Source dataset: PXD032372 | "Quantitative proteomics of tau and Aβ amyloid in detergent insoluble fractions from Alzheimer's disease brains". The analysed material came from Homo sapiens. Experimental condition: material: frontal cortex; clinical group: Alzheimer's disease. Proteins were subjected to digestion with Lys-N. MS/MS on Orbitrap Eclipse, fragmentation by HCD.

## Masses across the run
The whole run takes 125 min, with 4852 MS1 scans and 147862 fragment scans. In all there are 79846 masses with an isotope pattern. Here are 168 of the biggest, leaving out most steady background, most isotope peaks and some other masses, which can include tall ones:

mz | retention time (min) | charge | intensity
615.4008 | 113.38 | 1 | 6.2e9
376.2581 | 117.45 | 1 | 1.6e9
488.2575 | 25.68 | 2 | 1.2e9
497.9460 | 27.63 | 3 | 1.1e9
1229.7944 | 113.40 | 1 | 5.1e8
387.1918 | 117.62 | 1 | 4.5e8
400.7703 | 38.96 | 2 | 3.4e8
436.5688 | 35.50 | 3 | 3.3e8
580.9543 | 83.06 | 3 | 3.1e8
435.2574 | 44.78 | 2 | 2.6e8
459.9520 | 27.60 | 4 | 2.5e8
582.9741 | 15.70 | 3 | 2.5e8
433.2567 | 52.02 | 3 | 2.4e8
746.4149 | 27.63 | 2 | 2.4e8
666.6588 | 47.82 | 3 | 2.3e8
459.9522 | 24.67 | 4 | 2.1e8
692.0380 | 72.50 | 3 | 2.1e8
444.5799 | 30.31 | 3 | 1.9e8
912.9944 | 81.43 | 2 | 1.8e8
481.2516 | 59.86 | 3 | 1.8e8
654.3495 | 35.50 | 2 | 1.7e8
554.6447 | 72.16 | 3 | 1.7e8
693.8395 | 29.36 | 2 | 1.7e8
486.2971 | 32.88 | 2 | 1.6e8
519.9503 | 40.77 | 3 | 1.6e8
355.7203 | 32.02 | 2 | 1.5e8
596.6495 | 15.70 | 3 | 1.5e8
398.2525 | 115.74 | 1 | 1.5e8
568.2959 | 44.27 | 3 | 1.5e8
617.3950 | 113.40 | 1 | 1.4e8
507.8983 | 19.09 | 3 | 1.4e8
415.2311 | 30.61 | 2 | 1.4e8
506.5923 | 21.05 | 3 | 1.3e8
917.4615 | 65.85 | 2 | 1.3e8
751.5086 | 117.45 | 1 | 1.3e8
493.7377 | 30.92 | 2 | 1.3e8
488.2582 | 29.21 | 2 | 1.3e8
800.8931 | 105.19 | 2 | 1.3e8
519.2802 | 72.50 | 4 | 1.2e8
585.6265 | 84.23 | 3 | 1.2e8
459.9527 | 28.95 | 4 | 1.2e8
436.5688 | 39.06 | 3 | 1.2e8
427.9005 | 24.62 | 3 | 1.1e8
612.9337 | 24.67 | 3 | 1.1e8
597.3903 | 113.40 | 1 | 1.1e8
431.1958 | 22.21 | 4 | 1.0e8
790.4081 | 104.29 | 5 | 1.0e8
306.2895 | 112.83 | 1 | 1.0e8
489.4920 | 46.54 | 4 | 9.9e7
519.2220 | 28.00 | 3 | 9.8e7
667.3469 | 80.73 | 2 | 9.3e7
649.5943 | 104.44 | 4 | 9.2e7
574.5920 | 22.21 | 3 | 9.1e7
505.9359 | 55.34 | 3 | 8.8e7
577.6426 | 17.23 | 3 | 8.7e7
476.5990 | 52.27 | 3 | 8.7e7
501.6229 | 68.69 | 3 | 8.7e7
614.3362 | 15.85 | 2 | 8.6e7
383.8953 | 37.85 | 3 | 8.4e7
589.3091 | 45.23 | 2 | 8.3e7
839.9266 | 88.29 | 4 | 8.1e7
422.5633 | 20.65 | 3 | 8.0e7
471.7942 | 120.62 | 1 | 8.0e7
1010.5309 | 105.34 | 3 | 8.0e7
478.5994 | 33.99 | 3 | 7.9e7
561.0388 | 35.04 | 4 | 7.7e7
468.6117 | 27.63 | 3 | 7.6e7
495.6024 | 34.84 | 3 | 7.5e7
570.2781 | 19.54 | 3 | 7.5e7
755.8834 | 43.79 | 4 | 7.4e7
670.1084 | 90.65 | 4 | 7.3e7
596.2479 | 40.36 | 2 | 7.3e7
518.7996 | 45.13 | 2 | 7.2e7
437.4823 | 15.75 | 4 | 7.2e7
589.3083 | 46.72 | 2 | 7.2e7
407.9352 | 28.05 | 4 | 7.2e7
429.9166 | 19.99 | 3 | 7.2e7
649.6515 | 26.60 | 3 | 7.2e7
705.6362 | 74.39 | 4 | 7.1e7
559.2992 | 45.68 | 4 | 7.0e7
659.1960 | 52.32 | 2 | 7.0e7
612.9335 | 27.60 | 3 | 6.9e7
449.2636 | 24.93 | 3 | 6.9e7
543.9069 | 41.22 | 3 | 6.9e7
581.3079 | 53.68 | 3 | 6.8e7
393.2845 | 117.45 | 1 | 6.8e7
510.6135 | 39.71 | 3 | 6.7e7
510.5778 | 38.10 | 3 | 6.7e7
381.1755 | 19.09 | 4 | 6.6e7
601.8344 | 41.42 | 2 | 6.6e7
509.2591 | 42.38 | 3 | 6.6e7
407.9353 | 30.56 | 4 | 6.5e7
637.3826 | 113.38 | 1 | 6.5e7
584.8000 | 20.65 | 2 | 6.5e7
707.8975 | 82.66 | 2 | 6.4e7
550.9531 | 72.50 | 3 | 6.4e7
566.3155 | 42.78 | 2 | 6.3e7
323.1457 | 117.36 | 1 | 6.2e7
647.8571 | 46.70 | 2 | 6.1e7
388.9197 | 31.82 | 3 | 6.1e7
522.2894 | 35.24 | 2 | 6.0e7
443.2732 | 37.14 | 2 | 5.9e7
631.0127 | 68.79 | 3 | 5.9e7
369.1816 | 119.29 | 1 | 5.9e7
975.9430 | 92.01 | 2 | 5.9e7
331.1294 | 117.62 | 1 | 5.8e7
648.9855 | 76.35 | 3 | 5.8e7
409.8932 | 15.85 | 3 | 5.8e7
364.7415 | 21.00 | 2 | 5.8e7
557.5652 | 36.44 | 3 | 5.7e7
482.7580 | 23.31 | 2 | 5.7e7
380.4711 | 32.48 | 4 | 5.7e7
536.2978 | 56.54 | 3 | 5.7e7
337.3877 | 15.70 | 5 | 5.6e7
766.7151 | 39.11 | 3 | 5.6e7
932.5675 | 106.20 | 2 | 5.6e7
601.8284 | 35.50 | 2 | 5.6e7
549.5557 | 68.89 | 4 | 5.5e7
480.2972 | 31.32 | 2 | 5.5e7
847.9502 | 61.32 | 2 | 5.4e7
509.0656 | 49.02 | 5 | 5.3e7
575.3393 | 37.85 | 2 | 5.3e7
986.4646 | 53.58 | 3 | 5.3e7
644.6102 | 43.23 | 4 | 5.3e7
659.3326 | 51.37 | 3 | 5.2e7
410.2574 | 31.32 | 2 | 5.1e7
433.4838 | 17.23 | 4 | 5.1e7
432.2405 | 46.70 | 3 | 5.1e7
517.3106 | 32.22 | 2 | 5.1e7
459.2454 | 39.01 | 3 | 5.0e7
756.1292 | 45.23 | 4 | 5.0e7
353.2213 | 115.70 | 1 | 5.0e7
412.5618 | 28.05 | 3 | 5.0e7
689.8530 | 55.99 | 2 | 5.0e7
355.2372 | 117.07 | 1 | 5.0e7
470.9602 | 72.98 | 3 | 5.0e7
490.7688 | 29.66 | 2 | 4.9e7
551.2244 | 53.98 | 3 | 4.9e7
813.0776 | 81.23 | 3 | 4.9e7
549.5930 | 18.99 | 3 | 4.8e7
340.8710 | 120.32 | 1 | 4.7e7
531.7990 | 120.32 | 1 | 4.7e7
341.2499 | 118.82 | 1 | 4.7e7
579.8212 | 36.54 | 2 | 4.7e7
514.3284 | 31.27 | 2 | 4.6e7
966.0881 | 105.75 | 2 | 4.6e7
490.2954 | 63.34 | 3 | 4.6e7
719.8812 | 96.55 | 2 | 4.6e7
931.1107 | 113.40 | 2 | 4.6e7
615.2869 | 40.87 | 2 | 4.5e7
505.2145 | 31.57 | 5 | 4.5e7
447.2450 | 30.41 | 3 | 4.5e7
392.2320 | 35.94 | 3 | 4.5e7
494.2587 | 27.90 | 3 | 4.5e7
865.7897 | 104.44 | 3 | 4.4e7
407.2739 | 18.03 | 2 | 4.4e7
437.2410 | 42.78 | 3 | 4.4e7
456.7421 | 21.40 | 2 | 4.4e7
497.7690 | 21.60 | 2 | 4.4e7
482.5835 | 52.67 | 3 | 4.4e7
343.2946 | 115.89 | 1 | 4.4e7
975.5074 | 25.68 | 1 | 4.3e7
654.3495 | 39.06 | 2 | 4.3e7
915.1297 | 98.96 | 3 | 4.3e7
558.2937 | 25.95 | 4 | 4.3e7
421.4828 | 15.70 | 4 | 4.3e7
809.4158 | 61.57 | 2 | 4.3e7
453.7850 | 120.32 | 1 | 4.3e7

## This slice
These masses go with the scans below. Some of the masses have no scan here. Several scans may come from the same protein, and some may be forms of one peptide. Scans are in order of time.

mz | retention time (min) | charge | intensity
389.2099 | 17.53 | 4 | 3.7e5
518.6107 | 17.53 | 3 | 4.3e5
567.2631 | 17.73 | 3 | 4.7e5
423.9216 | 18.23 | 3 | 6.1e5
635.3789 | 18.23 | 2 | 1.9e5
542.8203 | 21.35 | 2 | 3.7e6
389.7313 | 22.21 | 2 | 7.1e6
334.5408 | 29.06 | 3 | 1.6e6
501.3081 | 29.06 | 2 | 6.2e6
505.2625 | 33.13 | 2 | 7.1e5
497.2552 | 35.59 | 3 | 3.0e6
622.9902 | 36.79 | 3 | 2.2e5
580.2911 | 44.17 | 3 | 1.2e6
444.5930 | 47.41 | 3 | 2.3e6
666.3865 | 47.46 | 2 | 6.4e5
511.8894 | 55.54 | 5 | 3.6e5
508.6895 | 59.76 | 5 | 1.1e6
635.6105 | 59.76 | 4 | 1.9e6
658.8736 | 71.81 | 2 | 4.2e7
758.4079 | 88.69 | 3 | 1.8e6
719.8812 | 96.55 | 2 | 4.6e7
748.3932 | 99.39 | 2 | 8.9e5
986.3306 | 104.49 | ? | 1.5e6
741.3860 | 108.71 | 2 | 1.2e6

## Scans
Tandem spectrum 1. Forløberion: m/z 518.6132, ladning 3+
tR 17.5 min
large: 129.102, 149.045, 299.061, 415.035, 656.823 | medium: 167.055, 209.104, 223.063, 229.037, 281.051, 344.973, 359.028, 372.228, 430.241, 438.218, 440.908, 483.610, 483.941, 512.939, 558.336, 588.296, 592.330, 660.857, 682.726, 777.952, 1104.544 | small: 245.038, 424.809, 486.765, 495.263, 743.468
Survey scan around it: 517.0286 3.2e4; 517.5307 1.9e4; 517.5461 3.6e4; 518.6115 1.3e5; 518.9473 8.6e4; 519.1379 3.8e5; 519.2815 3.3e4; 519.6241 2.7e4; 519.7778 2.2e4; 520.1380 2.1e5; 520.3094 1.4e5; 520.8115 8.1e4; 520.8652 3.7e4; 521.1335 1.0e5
What each peak is:
m/z 430.241: y4
m/z 558.336: y5 +K
m/z 372.228: y7++ +GK
m/z 495.263: y9++ +MD
m/z 1104.544: y10 +D
m/z 588.296: y11++ +A
m/z 656.823: y12++ +H
m/z 438.218: y12+++
m/z 512.939: prec-NH3+++
Sequence: KIHADMDGKKTPRG
ID confidence: 0.99
From: PH and SEC7 domain-containing protein 3 (PSD3, Q9NYI0)

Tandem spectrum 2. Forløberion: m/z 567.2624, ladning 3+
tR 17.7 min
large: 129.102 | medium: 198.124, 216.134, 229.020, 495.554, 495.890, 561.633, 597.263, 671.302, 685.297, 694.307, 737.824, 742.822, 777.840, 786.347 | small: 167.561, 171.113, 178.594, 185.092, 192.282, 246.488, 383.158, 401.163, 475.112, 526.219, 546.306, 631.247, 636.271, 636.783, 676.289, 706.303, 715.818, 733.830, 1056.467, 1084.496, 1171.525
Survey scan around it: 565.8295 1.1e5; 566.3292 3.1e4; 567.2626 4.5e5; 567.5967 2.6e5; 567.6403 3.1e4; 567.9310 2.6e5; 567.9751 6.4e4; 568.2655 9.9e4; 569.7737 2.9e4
What each peak is:
m/z 526.219: y5
m/z 597.263: y6 +A
m/z 1084.496: y10
m/z 1171.525: y11 +S
m/z 694.307: y13++ +SE
m/z 742.822: y14++ +P
m/z 495.554: y14+++
m/z 786.347: y15++ +S
m/z 216.134: b2 +KS
m/z 685.297: y13-H2O++
m/z 733.830: y14-H2O++
m/z 777.840: y15-NH3++
m/z 198.124: b2-H2O
m/z 636.783: b12-NH3++
m/z 715.818: b14-NH3++
m/z 495.890: y14+++ isotope
Sequence: KSPSESTEEKAN(deam)GTHP
ID confidence: 0.80
From: PH and SEC7 domain-containing protein 3 (PSD3, Q9NYI0), if the peptide is right

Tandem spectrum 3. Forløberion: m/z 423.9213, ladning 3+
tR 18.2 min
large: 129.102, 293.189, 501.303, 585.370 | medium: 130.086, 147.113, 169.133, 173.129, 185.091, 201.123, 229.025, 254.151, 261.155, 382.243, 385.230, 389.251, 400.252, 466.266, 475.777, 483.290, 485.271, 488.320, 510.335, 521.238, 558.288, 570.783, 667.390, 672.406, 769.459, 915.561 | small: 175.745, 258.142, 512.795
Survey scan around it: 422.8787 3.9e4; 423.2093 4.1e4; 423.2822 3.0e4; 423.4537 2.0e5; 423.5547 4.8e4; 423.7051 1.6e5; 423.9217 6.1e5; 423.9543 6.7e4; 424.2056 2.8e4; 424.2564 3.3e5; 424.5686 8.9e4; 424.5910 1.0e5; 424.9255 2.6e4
What each peak is:
m/z 261.155: y3 +GKG
m/z 389.251: y4 +K
m/z 488.320: y5 +V
m/z 585.370: y6 +P
m/z 293.189: y6++
m/z 672.406: y7 +S
m/z 769.459: y8 +P
m/z 385.230: y8++
m/z 400.252: b4
m/z 501.303: b5 +T
m/z 382.243: b4-H2O
m/z 483.290: b5-H2O
m/z 173.129: int TV-CO
m/z 185.091: int PS
m/z 201.123: int TV
Sequence: KATVTPSPVKGKG
ID confidence: 0.99
From: Nuclear ubiquitous casein and cyclin-dependent kinase substrate 1 (NUCKS1, Q9H1E3)

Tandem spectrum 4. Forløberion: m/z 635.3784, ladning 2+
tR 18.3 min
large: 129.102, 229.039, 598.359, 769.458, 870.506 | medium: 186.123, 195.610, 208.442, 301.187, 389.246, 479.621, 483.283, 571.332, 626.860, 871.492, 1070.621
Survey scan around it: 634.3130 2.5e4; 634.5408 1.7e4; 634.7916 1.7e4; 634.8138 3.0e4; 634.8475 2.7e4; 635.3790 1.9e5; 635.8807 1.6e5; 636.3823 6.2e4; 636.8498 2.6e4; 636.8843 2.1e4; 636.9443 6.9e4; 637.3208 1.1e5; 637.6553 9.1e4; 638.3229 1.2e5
What each peak is:
m/z 389.246: y4
m/z 769.458: y8
m/z 870.506: y9 +T
m/z 1070.621: y11 +TV
m/z 571.332: y12++ +A
m/z 301.187: b3 +KAT
m/z 598.359: b6 +VTP
m/z 186.123: y2-H2O
m/z 626.860: prec-NH3++
Sequence: KATVTPSPVKGKG
ID confidence: 0.99
From: Nuclear ubiquitous casein and cyclin-dependent kinase substrate 1 (NUCKS1, Q9H1E3)

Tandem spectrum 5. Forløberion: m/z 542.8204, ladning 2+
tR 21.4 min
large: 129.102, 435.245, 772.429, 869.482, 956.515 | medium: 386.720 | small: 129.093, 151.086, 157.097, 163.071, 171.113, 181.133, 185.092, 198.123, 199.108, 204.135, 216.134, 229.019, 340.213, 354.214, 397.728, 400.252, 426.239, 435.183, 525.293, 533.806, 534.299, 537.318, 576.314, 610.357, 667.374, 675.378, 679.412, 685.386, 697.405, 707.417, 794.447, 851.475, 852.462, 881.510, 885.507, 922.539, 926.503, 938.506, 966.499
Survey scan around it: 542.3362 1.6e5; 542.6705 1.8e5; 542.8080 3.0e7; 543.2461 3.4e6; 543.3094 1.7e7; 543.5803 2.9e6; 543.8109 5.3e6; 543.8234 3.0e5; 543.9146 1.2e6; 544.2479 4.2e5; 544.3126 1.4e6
What each peak is:
m/z 204.135: y2 +KG
m/z 885.507: y9
m/z 400.252: b4
m/z 685.386: b7 +TPS
m/z 881.510: b9 +PV
m/z 667.374: b7-H2O
Sequence: KATVTPSPVKG
ID confidence: 0.90
From: Nuclear ubiquitous casein and cyclin-dependent kinase substrate 1 (NUCKS1, Q9H1E3)
Probably co-isolated: KSPPVRGSLSG (2+, m/z 542.81): y2 163.071, b2 216.134, y6 576.314, y7 675.378, y8 772.429, y9 869.482, y10 956.515

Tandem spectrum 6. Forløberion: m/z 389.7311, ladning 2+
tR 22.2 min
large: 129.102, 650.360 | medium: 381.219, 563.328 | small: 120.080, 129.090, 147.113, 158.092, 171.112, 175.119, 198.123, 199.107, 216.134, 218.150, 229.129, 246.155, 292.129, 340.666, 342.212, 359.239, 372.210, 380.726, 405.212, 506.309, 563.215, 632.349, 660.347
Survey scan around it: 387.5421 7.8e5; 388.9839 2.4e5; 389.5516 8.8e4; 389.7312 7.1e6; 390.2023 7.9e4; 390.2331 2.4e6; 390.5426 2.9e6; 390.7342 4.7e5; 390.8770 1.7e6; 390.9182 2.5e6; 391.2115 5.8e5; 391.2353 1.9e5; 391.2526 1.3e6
What each peak is:
m/z 175.119: y1 +R
m/z 246.155: y2 +A
m/z 359.239: y3 +L
m/z 506.309: y4 +F
m/z 563.328: y5 +G
m/z 650.360: y6 +S
m/z 216.134: b2 +KS
m/z 158.092: y1-NH3
m/z 229.129: y2-NH3
m/z 342.212: y3-NH3
m/z 632.349: y6-H2O
m/z 198.123: b2-H2O
m/z 199.107: b2-NH3
m/z 380.726: prec-H2O++
m/z 381.219: prec-NH3++
m/z 292.129: int SGF
m/z 405.212: int SGFL
m/z 120.080: Imm-F
Sequence: KSGFLAR
ID confidence: 0.99
From: PH and SEC7 domain-containing protein 3 (PSD3, Q9NYI0)

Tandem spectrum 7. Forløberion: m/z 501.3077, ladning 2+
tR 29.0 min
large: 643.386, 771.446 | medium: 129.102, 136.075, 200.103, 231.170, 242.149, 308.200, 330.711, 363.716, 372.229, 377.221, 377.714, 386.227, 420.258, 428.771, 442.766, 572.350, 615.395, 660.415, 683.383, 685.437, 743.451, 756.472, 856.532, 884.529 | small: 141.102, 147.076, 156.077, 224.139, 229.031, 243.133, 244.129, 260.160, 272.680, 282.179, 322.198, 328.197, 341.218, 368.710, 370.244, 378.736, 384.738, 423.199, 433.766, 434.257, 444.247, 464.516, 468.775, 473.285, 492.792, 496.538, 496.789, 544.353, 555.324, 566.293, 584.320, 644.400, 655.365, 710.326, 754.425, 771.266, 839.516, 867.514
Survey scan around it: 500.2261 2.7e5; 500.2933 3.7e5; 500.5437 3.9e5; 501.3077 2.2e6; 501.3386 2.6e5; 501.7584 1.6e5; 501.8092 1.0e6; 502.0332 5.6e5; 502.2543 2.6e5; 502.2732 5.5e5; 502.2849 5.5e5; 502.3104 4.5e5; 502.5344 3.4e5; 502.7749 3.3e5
What each peak is:
m/z 231.170: y2 +LV
m/z 473.285: b4
m/z 572.350: b5 +V
m/z 643.386: b6 +A
m/z 322.198: b6++
m/z 771.446: b7 +Q
m/z 386.227: b7++
m/z 884.529: b8 +L
m/z 442.766: b8++
m/z 341.218: y3-H2O
m/z 555.324: b5-NH3
m/z 754.425: b7-NH3
m/z 377.221: b7-H2O++
m/z 377.714: b7-NH3++
m/z 433.766: b8-H2O++
m/z 434.257: b8-NH3++
m/z 544.353: a5
m/z 615.395: a6
m/z 743.451: a7
m/z 856.532: a8
m/z 492.792: prec-NH3++
m/z 200.103: int AQ
m/z 242.149: int QL
Sequence: KRSTVAQLV
ID confidence: 0.99
From: ATP synthase F(1) complex subunit alpha, mitochondrial (ATP5F1A, P25705)

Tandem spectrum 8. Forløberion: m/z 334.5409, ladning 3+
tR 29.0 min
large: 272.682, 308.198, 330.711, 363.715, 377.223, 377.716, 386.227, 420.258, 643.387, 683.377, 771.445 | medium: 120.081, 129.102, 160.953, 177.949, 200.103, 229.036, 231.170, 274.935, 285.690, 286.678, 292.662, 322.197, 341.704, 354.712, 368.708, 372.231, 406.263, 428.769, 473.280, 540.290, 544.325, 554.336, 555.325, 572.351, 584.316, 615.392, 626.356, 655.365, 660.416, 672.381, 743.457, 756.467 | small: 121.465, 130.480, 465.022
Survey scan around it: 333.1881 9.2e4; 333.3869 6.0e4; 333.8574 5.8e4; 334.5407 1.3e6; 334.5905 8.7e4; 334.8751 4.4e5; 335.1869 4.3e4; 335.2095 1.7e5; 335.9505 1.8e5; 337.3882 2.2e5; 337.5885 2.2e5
The same neutral mass as scan 7, at another charge and at about the same time. Recurring here: scan 7's b4, b5, b6, b6++, b7, b7++ and y2.
What each peak is:
m/z 231.170: y2 +LV
m/z 372.231: b3 +KRS
m/z 473.280: b4 +T
m/z 572.351: b5 +V
m/z 286.678: b5++
m/z 643.387: b6 +A
m/z 322.197: b6++
m/z 771.445: b7 +Q
m/z 386.227: b7++
m/z 554.336: b5-H2O
m/z 555.325: b5-NH3
m/z 626.356: b6-NH3
m/z 377.223: b7-H2O++
m/z 377.716: b7-NH3++
m/z 615.392: a6
Sequence: KRSTVAQLV
ID confidence: 0.99
From: ATP synthase F(1) complex subunit alpha, mitochondrial (ATP5F1A, P25705)

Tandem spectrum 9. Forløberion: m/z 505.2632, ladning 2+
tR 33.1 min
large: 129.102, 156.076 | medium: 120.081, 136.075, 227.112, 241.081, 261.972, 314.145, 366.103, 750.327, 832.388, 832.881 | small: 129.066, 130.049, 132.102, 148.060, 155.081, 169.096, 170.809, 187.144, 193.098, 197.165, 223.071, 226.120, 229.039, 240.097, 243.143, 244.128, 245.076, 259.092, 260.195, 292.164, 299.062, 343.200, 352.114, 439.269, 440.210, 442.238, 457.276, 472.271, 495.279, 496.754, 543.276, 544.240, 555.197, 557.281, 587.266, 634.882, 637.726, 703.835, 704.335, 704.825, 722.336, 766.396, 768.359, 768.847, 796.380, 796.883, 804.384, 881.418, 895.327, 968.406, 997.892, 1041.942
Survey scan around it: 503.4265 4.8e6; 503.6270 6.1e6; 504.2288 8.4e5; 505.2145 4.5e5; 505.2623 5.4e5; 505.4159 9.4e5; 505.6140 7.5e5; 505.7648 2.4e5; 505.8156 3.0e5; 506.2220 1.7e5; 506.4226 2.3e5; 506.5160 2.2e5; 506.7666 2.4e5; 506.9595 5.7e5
What each peak is:
m/z 132.102: y1 +L
m/z 260.195: y2 +K
m/z 766.396: y6
m/z 881.418: y7 +D
m/z 244.128: b2 +KD
m/z 343.200: b3 +V
m/z 587.266: b5 +DE
m/z 750.327: b6 +Y
m/z 226.120: b2-H2O
m/z 440.210: b4-H2O
m/z 722.336: a6
m/z 496.754: prec-NH3++
m/z 136.075: Imm-Y
Sequence: KDVDEYKL
ID confidence: 0.90
From: PH and SEC7 domain-containing protein 3 (PSD3, Q9NYI0)

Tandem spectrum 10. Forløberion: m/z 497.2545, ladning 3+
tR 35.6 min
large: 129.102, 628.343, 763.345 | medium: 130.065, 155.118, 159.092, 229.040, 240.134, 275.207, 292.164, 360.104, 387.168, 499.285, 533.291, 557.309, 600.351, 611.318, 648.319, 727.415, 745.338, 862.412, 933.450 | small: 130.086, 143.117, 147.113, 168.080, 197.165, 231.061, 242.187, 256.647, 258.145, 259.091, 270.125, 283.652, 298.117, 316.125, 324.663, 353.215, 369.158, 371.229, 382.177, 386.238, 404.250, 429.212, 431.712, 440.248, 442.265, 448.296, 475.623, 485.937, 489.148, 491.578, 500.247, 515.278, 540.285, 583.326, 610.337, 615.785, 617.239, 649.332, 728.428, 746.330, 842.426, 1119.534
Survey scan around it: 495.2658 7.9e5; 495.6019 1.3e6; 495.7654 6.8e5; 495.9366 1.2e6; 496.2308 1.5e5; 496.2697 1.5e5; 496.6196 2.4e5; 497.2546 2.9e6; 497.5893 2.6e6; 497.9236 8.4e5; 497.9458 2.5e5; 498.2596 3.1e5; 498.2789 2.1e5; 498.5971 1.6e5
What each peak is:
m/z 147.113: y1 +K
m/z 275.207: y2 +K
m/z 404.250: y3 +E
m/z 533.291: y4 +E
m/z 648.319: y5 +D
m/z 324.663: y5++
m/z 763.345: y6 +D
m/z 382.177: y6++
m/z 862.412: y7 +V
m/z 431.712: y7++
m/z 933.450: y8 +A
m/z 1119.534: y9 +W
m/z 242.187: b2 +KL
m/z 371.229: b3 +E
m/z 557.309: b4 +W
m/z 628.343: b5 +A
m/z 727.415: b6 +V
m/z 842.426: b7 +D
m/z 129.102: y1-H2O
m/z 130.086: y1-NH3
m/z 386.238: y3-H2O
m/z 515.278: y4-H2O
m/z 258.145: y4-H2O++
m/z 745.338: y6-H2O
m/z 746.330: y6-NH3
m/z 615.785: y10-H2O++
m/z 353.215: b3-H2O
m/z 540.285: b4-NH3
m/z 610.337: b5-H2O
m/z 611.318: b5-NH3
m/z 600.351: a5
m/z 491.578: prec-NH3+++
m/z 231.061: int DD
m/z 259.091: int EE
m/z 360.104: int DDE
m/z 369.158: int EWA-H2O
m/z 387.168: int EWA
m/z 429.212: int LEW
m/z 489.148: int DDEE
m/z 500.247: int LEWA
m/z 159.092: Imm-W
Sequence: KLEWAVDDEEKK
ID confidence: 0.99
From: PH and SEC7 domain-containing protein 3 (PSD3, Q9NYI0)

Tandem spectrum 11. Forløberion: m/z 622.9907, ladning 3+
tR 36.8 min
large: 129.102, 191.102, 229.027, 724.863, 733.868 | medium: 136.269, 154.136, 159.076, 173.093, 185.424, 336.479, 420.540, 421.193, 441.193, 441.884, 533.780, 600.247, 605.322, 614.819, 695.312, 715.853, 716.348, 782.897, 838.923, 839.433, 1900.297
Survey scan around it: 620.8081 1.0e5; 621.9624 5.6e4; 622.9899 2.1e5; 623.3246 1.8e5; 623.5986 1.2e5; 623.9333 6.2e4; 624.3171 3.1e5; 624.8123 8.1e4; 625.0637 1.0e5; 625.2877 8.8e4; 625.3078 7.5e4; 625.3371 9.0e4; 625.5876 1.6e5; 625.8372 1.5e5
What each peak is:
m/z 191.102: y2 +TA
m/z 129.102: b2++ +KK
m/z 839.433: b8
m/z 533.780: b10++ +LN
m/z 733.868: b14++
m/z 838.923: b16++ +PI
m/z 173.093: y2-H2O
m/z 724.863: b14-H2O++
Sequence: KKSHSSPSLNPDTSPITA
ID confidence: 0.90
From: PH and SEC7 domain-containing protein 3 (PSD3, Q9NYI0)

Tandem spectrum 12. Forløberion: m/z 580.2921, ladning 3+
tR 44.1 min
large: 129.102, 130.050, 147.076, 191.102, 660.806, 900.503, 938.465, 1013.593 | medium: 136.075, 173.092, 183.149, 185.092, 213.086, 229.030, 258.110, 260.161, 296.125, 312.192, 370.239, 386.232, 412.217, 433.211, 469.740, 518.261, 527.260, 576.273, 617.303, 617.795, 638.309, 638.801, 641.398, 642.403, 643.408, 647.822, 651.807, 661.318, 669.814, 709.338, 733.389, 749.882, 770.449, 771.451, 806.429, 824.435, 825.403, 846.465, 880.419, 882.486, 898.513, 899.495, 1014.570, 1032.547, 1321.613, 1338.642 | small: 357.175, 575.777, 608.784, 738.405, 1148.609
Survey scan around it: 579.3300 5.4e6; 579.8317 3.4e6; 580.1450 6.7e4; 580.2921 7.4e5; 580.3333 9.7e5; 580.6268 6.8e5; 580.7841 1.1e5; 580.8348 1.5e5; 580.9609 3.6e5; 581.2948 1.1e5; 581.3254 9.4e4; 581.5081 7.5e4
Relative to scan 11, the neutral mass is about 128.10 Da lighter. Recurring here: scan 11's y2. Shifted by that mass, divided by the ion's charge: that scan's b10++ to 469.740 (b9++ here), b14++ to 669.814 (b13++ here).
What each peak is:
m/z 191.102: y2 +TA
m/z 527.260: b5
m/z 824.435: b8 +PSL
m/z 938.465: b9 +N
m/z 469.740: b9++
m/z 518.261: b10++ +P
m/z 575.777: b11++ +D
m/z 1338.642: b13 +TS
m/z 669.814: b13++
m/z 825.403: b16++ +PIT
m/z 173.092: y2-H2O
m/z 806.429: b8-H2O
m/z 617.303: b12-H2O++
m/z 617.795: b12-NH3++
m/z 1321.613: b13-NH3
m/z 660.806: b13-H2O++
m/z 709.338: b14-H2O++
m/z 312.192: int PIT
m/z 412.217: int PSLN
m/z 576.273: b11++ isotope
Sequence: KSHSSPSLNPDTSPITA
ID confidence: 0.99
From: PH and SEC7 domain-containing protein 3 (PSD3, Q9NYI0)

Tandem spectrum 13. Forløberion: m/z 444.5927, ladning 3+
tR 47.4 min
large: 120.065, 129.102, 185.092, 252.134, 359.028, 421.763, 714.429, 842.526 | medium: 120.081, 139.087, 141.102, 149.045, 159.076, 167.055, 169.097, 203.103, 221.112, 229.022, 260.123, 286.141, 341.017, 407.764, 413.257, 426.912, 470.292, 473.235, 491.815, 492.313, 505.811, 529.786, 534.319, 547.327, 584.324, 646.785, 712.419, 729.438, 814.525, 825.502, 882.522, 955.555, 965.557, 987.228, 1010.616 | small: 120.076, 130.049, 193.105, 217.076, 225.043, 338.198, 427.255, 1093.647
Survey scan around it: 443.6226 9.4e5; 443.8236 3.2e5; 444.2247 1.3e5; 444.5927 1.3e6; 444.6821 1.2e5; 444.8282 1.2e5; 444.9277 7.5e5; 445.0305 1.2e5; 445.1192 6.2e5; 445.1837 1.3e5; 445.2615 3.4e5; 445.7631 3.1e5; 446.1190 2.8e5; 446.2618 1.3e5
What each peak is:
m/z 120.065: y1 +T
m/z 221.112: y2 +T
m/z 729.438: b6
m/z 842.526: b7 +L
m/z 421.763: b7++
m/z 470.292: b8++ +P
m/z 1010.616: b9 +A
m/z 505.811: b9++
m/z 203.103: y2-H2O
m/z 712.419: b6-NH3
m/z 825.502: b7-NH3
m/z 413.257: b7-NH3++
m/z 1093.647: b10-H2O
m/z 547.327: b10-H2O++
m/z 814.525: a7
m/z 120.081: Imm-F
Sequence: KFSRPLLPATTT
ID confidence: 0.99
From: PH and SEC7 domain-containing protein 3 (PSD3, Q9NYI0)

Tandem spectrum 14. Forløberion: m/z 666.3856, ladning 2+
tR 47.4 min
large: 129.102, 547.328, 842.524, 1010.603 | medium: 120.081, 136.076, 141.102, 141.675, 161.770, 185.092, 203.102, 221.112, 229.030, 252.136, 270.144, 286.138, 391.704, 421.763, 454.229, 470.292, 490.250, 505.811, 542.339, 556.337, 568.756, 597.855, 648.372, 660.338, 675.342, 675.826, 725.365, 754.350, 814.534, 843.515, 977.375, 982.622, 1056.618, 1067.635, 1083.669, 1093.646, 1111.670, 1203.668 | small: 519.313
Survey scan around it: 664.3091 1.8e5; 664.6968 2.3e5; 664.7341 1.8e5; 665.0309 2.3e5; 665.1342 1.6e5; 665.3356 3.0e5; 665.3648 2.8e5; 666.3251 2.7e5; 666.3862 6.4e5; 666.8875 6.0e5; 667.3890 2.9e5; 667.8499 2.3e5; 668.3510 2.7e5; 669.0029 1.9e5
The same neutral mass as scan 13, at another charge and at about the same time. The peaks in common include scan 13's b7, b7++, b8++, b9, b9++ and y2.
What each peak is:
m/z 221.112: y2 +TT
m/z 490.250: y5 +PAT
m/z 1056.618: y10
m/z 1203.668: y11 +F
m/z 519.313: b4
m/z 842.524: b7 +PLL
m/z 421.763: b7++
m/z 470.292: b8++ +P
m/z 1010.603: b9 +A
m/z 505.811: b9++
m/z 1111.670: b10 +T
m/z 556.337: b10++
m/z 203.102: y2-H2O
m/z 1093.646: b10-H2O
m/z 547.328: b10-H2O++
m/z 597.855: b11-H2O++
m/z 814.534: a7
m/z 982.622: a9
m/z 1083.669: a10
m/z 252.136: int PAT-H2O
m/z 270.144: int PAT
m/z 120.081: Imm-F
Sequence: KFSRPLLPATTT
ID confidence: 0.99
From: PH and SEC7 domain-containing protein 3 (PSD3, Q9NYI0)

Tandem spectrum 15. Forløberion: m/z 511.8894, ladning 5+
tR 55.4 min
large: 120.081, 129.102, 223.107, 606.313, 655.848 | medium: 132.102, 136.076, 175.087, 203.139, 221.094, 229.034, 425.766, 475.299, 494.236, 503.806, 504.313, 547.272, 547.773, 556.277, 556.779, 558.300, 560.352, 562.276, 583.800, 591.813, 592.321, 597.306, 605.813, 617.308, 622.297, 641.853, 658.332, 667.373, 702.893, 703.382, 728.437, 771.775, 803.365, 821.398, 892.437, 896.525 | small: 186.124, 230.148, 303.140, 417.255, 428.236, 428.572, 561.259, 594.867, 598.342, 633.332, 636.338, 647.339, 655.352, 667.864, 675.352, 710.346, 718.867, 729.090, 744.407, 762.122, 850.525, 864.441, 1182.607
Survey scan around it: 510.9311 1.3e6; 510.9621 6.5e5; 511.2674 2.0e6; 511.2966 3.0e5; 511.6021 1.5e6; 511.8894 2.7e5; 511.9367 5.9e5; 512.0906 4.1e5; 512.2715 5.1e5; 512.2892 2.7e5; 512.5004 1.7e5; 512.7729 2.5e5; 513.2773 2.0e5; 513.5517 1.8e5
What each peak is:
m/z 494.236: y4
m/z 622.297: y5 +Q
m/z 675.352: y13++
m/z 718.867: y14++ +S
m/z 186.124: b2 +KG
m/z 850.525: b8
m/z 425.766: b8++
m/z 475.299: b9++ +V
m/z 503.806: b10++ +G
m/z 560.352: b11++ +L
m/z 896.525: b18++
m/z 558.300: y5-CH4SO
m/z 303.140: y5-NH3++
m/z 617.308: y12-NH3++
m/z 710.346: y14-NH3++
m/z 417.255: b8-NH3++
m/z 594.867: b12-H2O++
Sequence: KGIRPAINVGLSVSRVGSAAQTRAM(ox)
ID confidence: 0.90
From: ATP synthase F(1) complex subunit alpha, mitochondrial (ATP5F1A, P25705)

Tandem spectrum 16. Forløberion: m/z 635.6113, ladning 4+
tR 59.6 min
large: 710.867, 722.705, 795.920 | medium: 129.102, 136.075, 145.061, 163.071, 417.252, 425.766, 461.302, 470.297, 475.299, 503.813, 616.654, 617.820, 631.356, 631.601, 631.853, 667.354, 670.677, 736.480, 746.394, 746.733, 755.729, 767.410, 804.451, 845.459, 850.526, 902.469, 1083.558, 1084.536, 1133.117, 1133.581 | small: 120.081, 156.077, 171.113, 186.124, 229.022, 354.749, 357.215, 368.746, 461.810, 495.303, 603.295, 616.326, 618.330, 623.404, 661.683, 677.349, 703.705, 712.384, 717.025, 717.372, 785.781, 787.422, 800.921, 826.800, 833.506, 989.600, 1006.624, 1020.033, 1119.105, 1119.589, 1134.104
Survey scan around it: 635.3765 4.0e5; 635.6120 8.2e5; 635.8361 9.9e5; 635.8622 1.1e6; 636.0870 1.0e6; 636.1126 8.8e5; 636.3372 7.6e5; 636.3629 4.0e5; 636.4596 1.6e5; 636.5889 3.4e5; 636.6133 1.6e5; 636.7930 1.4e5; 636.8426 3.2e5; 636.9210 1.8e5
Compared with scan 15, the neutral mass is about 15.99 Da lighter. Shared peaks include scan 15's b2, b8, b8++, b9++ and b10++. Moved by the same mass, divided by the ion's charge: that scan's y13++ to 667.354, y14++ to 710.867.
What each peak is:
m/z 677.349: y6
m/z 617.820: y12++
m/z 667.354: y13++ +V
m/z 710.867: y14++ +S
m/z 767.410: y15++ +L
m/z 795.920: y16++ +G
m/z 845.459: y17++ +V
m/z 902.469: y18++ +N
m/z 804.451: y24+++
m/z 186.124: b2 +KG
m/z 623.404: b6
m/z 736.480: b7 +I
m/z 368.746: b7++
m/z 850.526: b8 +N
m/z 425.766: b8++
m/z 475.299: b9++ +V
m/z 1006.624: b10 +G
m/z 503.813: b10++
m/z 787.422: y16-NH3++
m/z 833.506: b8-NH3
m/z 417.252: b8-NH3++
m/z 989.600: b10-NH3
m/z 495.303: b10-NH3++
m/z 631.356: prec-NH3++++
m/z 145.061: int GS
m/z 171.113: int GI
m/z 357.215: int VGLS
m/z 631.601: prec-NH3++++ isotope
m/z 631.853: prec-NH3++++ 2nd isotope
Sequence: KGIRPAINVGLSVSRVGSAAQTRAM
ID confidence: 0.90
From: ATP synthase F(1) complex subunit alpha, mitochondrial (ATP5F1A, P25705)

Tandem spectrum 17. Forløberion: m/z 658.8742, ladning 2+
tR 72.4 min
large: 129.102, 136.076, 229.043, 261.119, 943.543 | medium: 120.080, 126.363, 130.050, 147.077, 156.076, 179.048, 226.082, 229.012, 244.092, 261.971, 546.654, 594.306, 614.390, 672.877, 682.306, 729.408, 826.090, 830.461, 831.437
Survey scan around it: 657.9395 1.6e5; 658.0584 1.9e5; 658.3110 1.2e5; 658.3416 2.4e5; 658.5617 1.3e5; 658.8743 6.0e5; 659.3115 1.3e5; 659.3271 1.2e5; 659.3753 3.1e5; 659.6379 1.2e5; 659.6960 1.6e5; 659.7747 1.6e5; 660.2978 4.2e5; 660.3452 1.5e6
What each peak is:
m/z 147.077: y1 +Q
m/z 261.119: y2 +N
m/z 614.390: b6
m/z 729.408: b7 +D
m/z 830.461: b8 +T
m/z 943.543: b9 +I
m/z 130.050: y1-NH3
m/z 244.092: y2-NH3
Sequence: KTSIAIDTIINQ
ID confidence: 0.99
From: ATP synthase F(1) complex subunit alpha, mitochondrial (ATP5F1A, P25705)

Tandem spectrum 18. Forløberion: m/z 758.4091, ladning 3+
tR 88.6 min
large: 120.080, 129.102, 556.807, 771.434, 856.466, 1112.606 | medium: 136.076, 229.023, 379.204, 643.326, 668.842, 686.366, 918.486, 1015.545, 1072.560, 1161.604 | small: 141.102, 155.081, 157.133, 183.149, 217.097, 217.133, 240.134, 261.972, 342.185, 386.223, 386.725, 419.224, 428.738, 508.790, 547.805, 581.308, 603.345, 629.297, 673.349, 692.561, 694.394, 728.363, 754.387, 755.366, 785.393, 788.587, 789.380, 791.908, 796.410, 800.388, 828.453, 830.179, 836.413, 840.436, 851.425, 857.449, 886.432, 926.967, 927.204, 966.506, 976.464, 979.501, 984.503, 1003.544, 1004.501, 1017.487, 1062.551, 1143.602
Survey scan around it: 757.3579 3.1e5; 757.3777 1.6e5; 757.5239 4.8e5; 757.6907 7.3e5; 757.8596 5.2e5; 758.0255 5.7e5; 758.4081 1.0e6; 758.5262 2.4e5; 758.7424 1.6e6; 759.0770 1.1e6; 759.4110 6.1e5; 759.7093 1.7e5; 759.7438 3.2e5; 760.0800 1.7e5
What each peak is:
m/z 419.224: y4
m/z 603.345: y6 +AI
m/z 771.434: y8 +PA
m/z 386.223: y8++
m/z 1015.545: y10 +PF
m/z 1112.606: y11 +P
m/z 556.807: y11++
m/z 686.366: b6
m/z 379.204: b7++ +A
m/z 856.466: b8 +V
m/z 428.738: b8++
m/z 1003.544: b9 +F
m/z 1161.604: b11 +SA
m/z 581.308: b11++
m/z 129.102: y1-H2O
m/z 547.805: y11-H2O++
m/z 1072.560: b10-H2O
m/z 1143.602: b11-H2O
m/z 791.908: b15-NH3++
m/z 240.134: int PAA
m/z 120.080: Imm-F
Sequence: KINC(cam)VAAVFSAPPFPAAIGSQK
ID confidence: 0.90
From: PH and SEC7 domain-containing protein 3 (PSD3, Q9NYI0)

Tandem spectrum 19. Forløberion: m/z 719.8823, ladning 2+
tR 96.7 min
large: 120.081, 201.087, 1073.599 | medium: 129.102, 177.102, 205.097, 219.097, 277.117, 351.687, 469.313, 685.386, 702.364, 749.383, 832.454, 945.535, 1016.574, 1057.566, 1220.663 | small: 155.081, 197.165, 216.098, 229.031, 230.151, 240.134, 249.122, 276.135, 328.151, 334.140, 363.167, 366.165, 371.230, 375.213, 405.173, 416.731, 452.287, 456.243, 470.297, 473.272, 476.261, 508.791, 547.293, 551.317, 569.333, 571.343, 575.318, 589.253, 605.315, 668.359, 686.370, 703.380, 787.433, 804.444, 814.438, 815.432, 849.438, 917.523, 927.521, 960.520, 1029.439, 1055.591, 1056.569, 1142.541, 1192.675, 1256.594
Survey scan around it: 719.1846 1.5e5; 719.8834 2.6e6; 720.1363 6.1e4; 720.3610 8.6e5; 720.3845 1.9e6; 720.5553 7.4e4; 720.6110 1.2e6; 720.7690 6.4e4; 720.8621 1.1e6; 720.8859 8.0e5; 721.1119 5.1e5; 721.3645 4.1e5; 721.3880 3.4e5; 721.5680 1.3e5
What each peak is:
m/z 219.097: y2 +EA
m/z 366.165: y3 +F
m/z 371.230: b3 +KEI
m/z 470.297: b4 +V
m/z 571.343: b5 +T
m/z 685.386: b6 +N
m/z 832.454: b7 +F
m/z 416.731: b7++
m/z 945.535: b8 +L
m/z 473.272: b8++
m/z 1016.574: b9 +A
m/z 508.791: b9++
m/z 1073.599: b10 +G
m/z 1220.663: b11 +F
m/z 201.087: y2-H2O
m/z 405.173: y4-H2O
m/z 240.134: b2-H2O
m/z 452.287: b4-H2O
m/z 668.359: b6-NH3
m/z 814.438: b7-H2O
m/z 815.432: b7-NH3
m/z 927.521: b8-H2O
m/z 1055.591: b10-H2O
m/z 1056.569: b10-NH3
m/z 230.151: a2
m/z 1192.675: a11
m/z 177.102: int GF-CO
m/z 205.097: int GF
m/z 216.098: int TN
m/z 249.122: int FE-CO
m/z 276.135: int AGF
m/z 277.117: int FE
m/z 334.140: int GFE
m/z 363.167: int TNF
m/z 120.081: Imm-F
m/z 1057.566: b10-NH3 isotope
Sequence: KEIVTNFLAGFEA
ID confidence: 0.99
From: ATP synthase F(1) complex subunit alpha, mitochondrial (ATP5F1A, P25705)

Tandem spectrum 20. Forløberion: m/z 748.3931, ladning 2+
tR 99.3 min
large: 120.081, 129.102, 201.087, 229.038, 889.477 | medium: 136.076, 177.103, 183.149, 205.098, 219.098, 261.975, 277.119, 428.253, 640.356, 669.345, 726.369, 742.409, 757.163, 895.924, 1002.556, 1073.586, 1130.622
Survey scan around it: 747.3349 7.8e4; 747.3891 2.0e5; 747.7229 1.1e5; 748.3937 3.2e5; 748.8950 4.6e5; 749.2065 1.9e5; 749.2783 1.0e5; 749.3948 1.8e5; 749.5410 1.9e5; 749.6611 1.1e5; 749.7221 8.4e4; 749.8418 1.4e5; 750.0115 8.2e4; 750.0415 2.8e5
What each peak is:
m/z 219.098: y2 +EA
m/z 428.253: b3 +KE(cam)I
m/z 742.409: b6 +VTN
m/z 889.477: b7 +F
m/z 1002.556: b8 +L
m/z 1073.586: b9 +A
m/z 1130.622: b10 +G
m/z 201.087: y2-H2O
m/z 177.103: int GF-CO
m/z 205.098: int GF
m/z 277.119: int FE
m/z 120.081: Imm-F
Sequence: KE(cam)IVTNFLAGFEA
ID confidence: 0.40
Other contenders: (cam)-KEIVTNFLAGFEA, 0.30; K(cam)EIVTNFLAGFEA, 0.05
Positional isomers that this scan does not fully resolve.
From: ATP synthase F(1) complex subunit alpha, mitochondrial (ATP5F1A, P25705), if the peptide is right

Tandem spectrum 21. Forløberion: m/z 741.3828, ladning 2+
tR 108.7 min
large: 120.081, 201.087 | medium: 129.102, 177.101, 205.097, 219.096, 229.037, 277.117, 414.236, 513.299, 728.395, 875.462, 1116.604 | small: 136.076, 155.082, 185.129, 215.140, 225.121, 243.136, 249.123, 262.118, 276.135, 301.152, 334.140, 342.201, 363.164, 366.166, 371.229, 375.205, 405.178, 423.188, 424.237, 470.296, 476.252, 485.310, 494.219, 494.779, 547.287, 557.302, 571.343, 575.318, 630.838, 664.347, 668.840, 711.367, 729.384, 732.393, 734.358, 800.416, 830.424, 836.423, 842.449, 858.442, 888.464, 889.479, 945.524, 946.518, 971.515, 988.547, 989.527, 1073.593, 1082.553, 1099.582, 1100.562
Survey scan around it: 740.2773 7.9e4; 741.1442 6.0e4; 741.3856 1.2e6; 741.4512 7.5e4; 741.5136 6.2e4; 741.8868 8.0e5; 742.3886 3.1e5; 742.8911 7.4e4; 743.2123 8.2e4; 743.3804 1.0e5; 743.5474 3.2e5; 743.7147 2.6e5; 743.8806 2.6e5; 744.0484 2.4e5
Compared with scan 19, this peptide measures about 43.00 Da heavier. Shared peaks include scan 19's y2 and y3. Moved by the same mass: that scan's b3 to 414.236, b4 to 513.299, b6 to 728.395, b7 to 875.462, b8 to 988.547.
What each peak is:
m/z 219.096: y2 +EA
m/z 366.166: y3 +F
m/z 423.188: y4 +G
m/z 301.152: b2 +(carb)-KE
m/z 414.236: b3 +I
m/z 513.299: b4 +V
m/z 728.395: b6 +TN
m/z 875.462: b7 +F
m/z 988.547: b8 +L
m/z 494.779: b8++
m/z 1116.604: b10 +AG
m/z 201.087: y2-H2O
m/z 405.178: y4-H2O
m/z 711.367: b6-NH3
m/z 858.442: b7-NH3
m/z 971.515: b8-NH3
m/z 1099.582: b10-NH3
m/z 485.310: a4
m/z 177.101: int GF-CO
m/z 185.129: int LA
m/z 205.097: int GF
m/z 215.140: int EI-CO
m/z 243.136: int EI
m/z 249.123: int FE-CO
m/z 262.118: int NF
m/z 276.135: int AGF
m/z 277.117: int FE
m/z 334.140: int GFE
m/z 342.201: int EIV
m/z 363.164: int TNF
m/z 375.205: int NFL
m/z 476.252: int TNFL
m/z 120.081: Imm-F
Sequence: (carb)-KEIVTNFLAGFEA
ID confidence: 0.55
Other contenders: K(carb)EIVTNFLAGFEA, 0.20
Positional isomers that this scan does not fully resolve.
From: ATP synthase F(1) complex subunit alpha, mitochondrial (ATP5F1A, P25705), if the peptide is right

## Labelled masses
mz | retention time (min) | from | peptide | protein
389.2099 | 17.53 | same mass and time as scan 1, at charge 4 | KIHADMDGKKTPRG | PSD3
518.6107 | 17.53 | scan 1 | KIHADMDGKKTPRG | PSD3
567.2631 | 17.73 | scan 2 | KSPSESTEEKAN(deam)GTHP (uncertain) | PSD3, if the peptide is right
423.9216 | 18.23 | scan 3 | KATVTPSPVKGKG | NUCKS1
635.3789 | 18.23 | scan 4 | KATVTPSPVKGKG | NUCKS1
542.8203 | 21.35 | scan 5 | KATVTPSPVKG | NUCKS1
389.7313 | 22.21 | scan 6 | KSGFLAR | PSD3
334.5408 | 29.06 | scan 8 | KRSTVAQLV | ATP5F1A
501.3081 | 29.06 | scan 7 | KRSTVAQLV | ATP5F1A
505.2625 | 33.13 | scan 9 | KDVDEYKL | PSD3
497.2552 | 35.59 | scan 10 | KLEWAVDDEEKK | PSD3
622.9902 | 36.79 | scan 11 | KKSHSSPSLNPDTSPITA | PSD3
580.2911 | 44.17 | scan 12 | KSHSSPSLNPDTSPITA | PSD3
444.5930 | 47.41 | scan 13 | KFSRPLLPATTT | PSD3
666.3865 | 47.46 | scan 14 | KFSRPLLPATTT | PSD3
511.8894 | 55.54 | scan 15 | KGIRPAINVGLSVSRVGSAAQTRAM(ox) | ATP5F1A
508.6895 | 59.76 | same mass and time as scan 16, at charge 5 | KGIRPAINVGLSVSRVGSAAQTRAM | ATP5F1A
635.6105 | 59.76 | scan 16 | KGIRPAINVGLSVSRVGSAAQTRAM | ATP5F1A
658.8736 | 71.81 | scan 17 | KTSIAIDTIINQ | ATP5F1A
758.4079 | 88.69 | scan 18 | KINC(cam)VAAVFSAPPFPAAIGSQK | PSD3
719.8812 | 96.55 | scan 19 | KEIVTNFLAGFEA | ATP5F1A
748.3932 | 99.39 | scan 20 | KE(cam)IVTNFLAGFEA (only a guess) | ATP5F1A, if the peptide is right
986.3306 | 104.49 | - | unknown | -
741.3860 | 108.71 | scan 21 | (carb)-KEIVTNFLAGFEA (uncertain) | ATP5F1A, if the peptide is right

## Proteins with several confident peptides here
- Scans 1, 6, 9, 10, 11, 12, 13, 14 and 18: 8 peptides of PH and SEC7 domain-containing protein 3 (PSD3, Q9NYI0). These scans cover residues 735-746, 788-808, 892-925, 962-969 and 1007-1024 of its 1048 residues. Scan 2 may belong here too.
- Scans 3, 4 and 5: 2 peptides of Nuclear ubiquitous casein and cyclin-dependent kinase substrate 1 (NUCKS1, Q9H1E3). These scans cover residues 175-187 of its 243 residues.
- Scans 7, 8, 15, 16, 17 and 19: 4 peptides of ATP synthase F(1) complex subunit alpha, mitochondrial (ATP5F1A, P25705). These scans cover residues 218-229, 252-260, 402-426 and 541-553 of its 553 residues. Scans 20 and 21 may belong here too.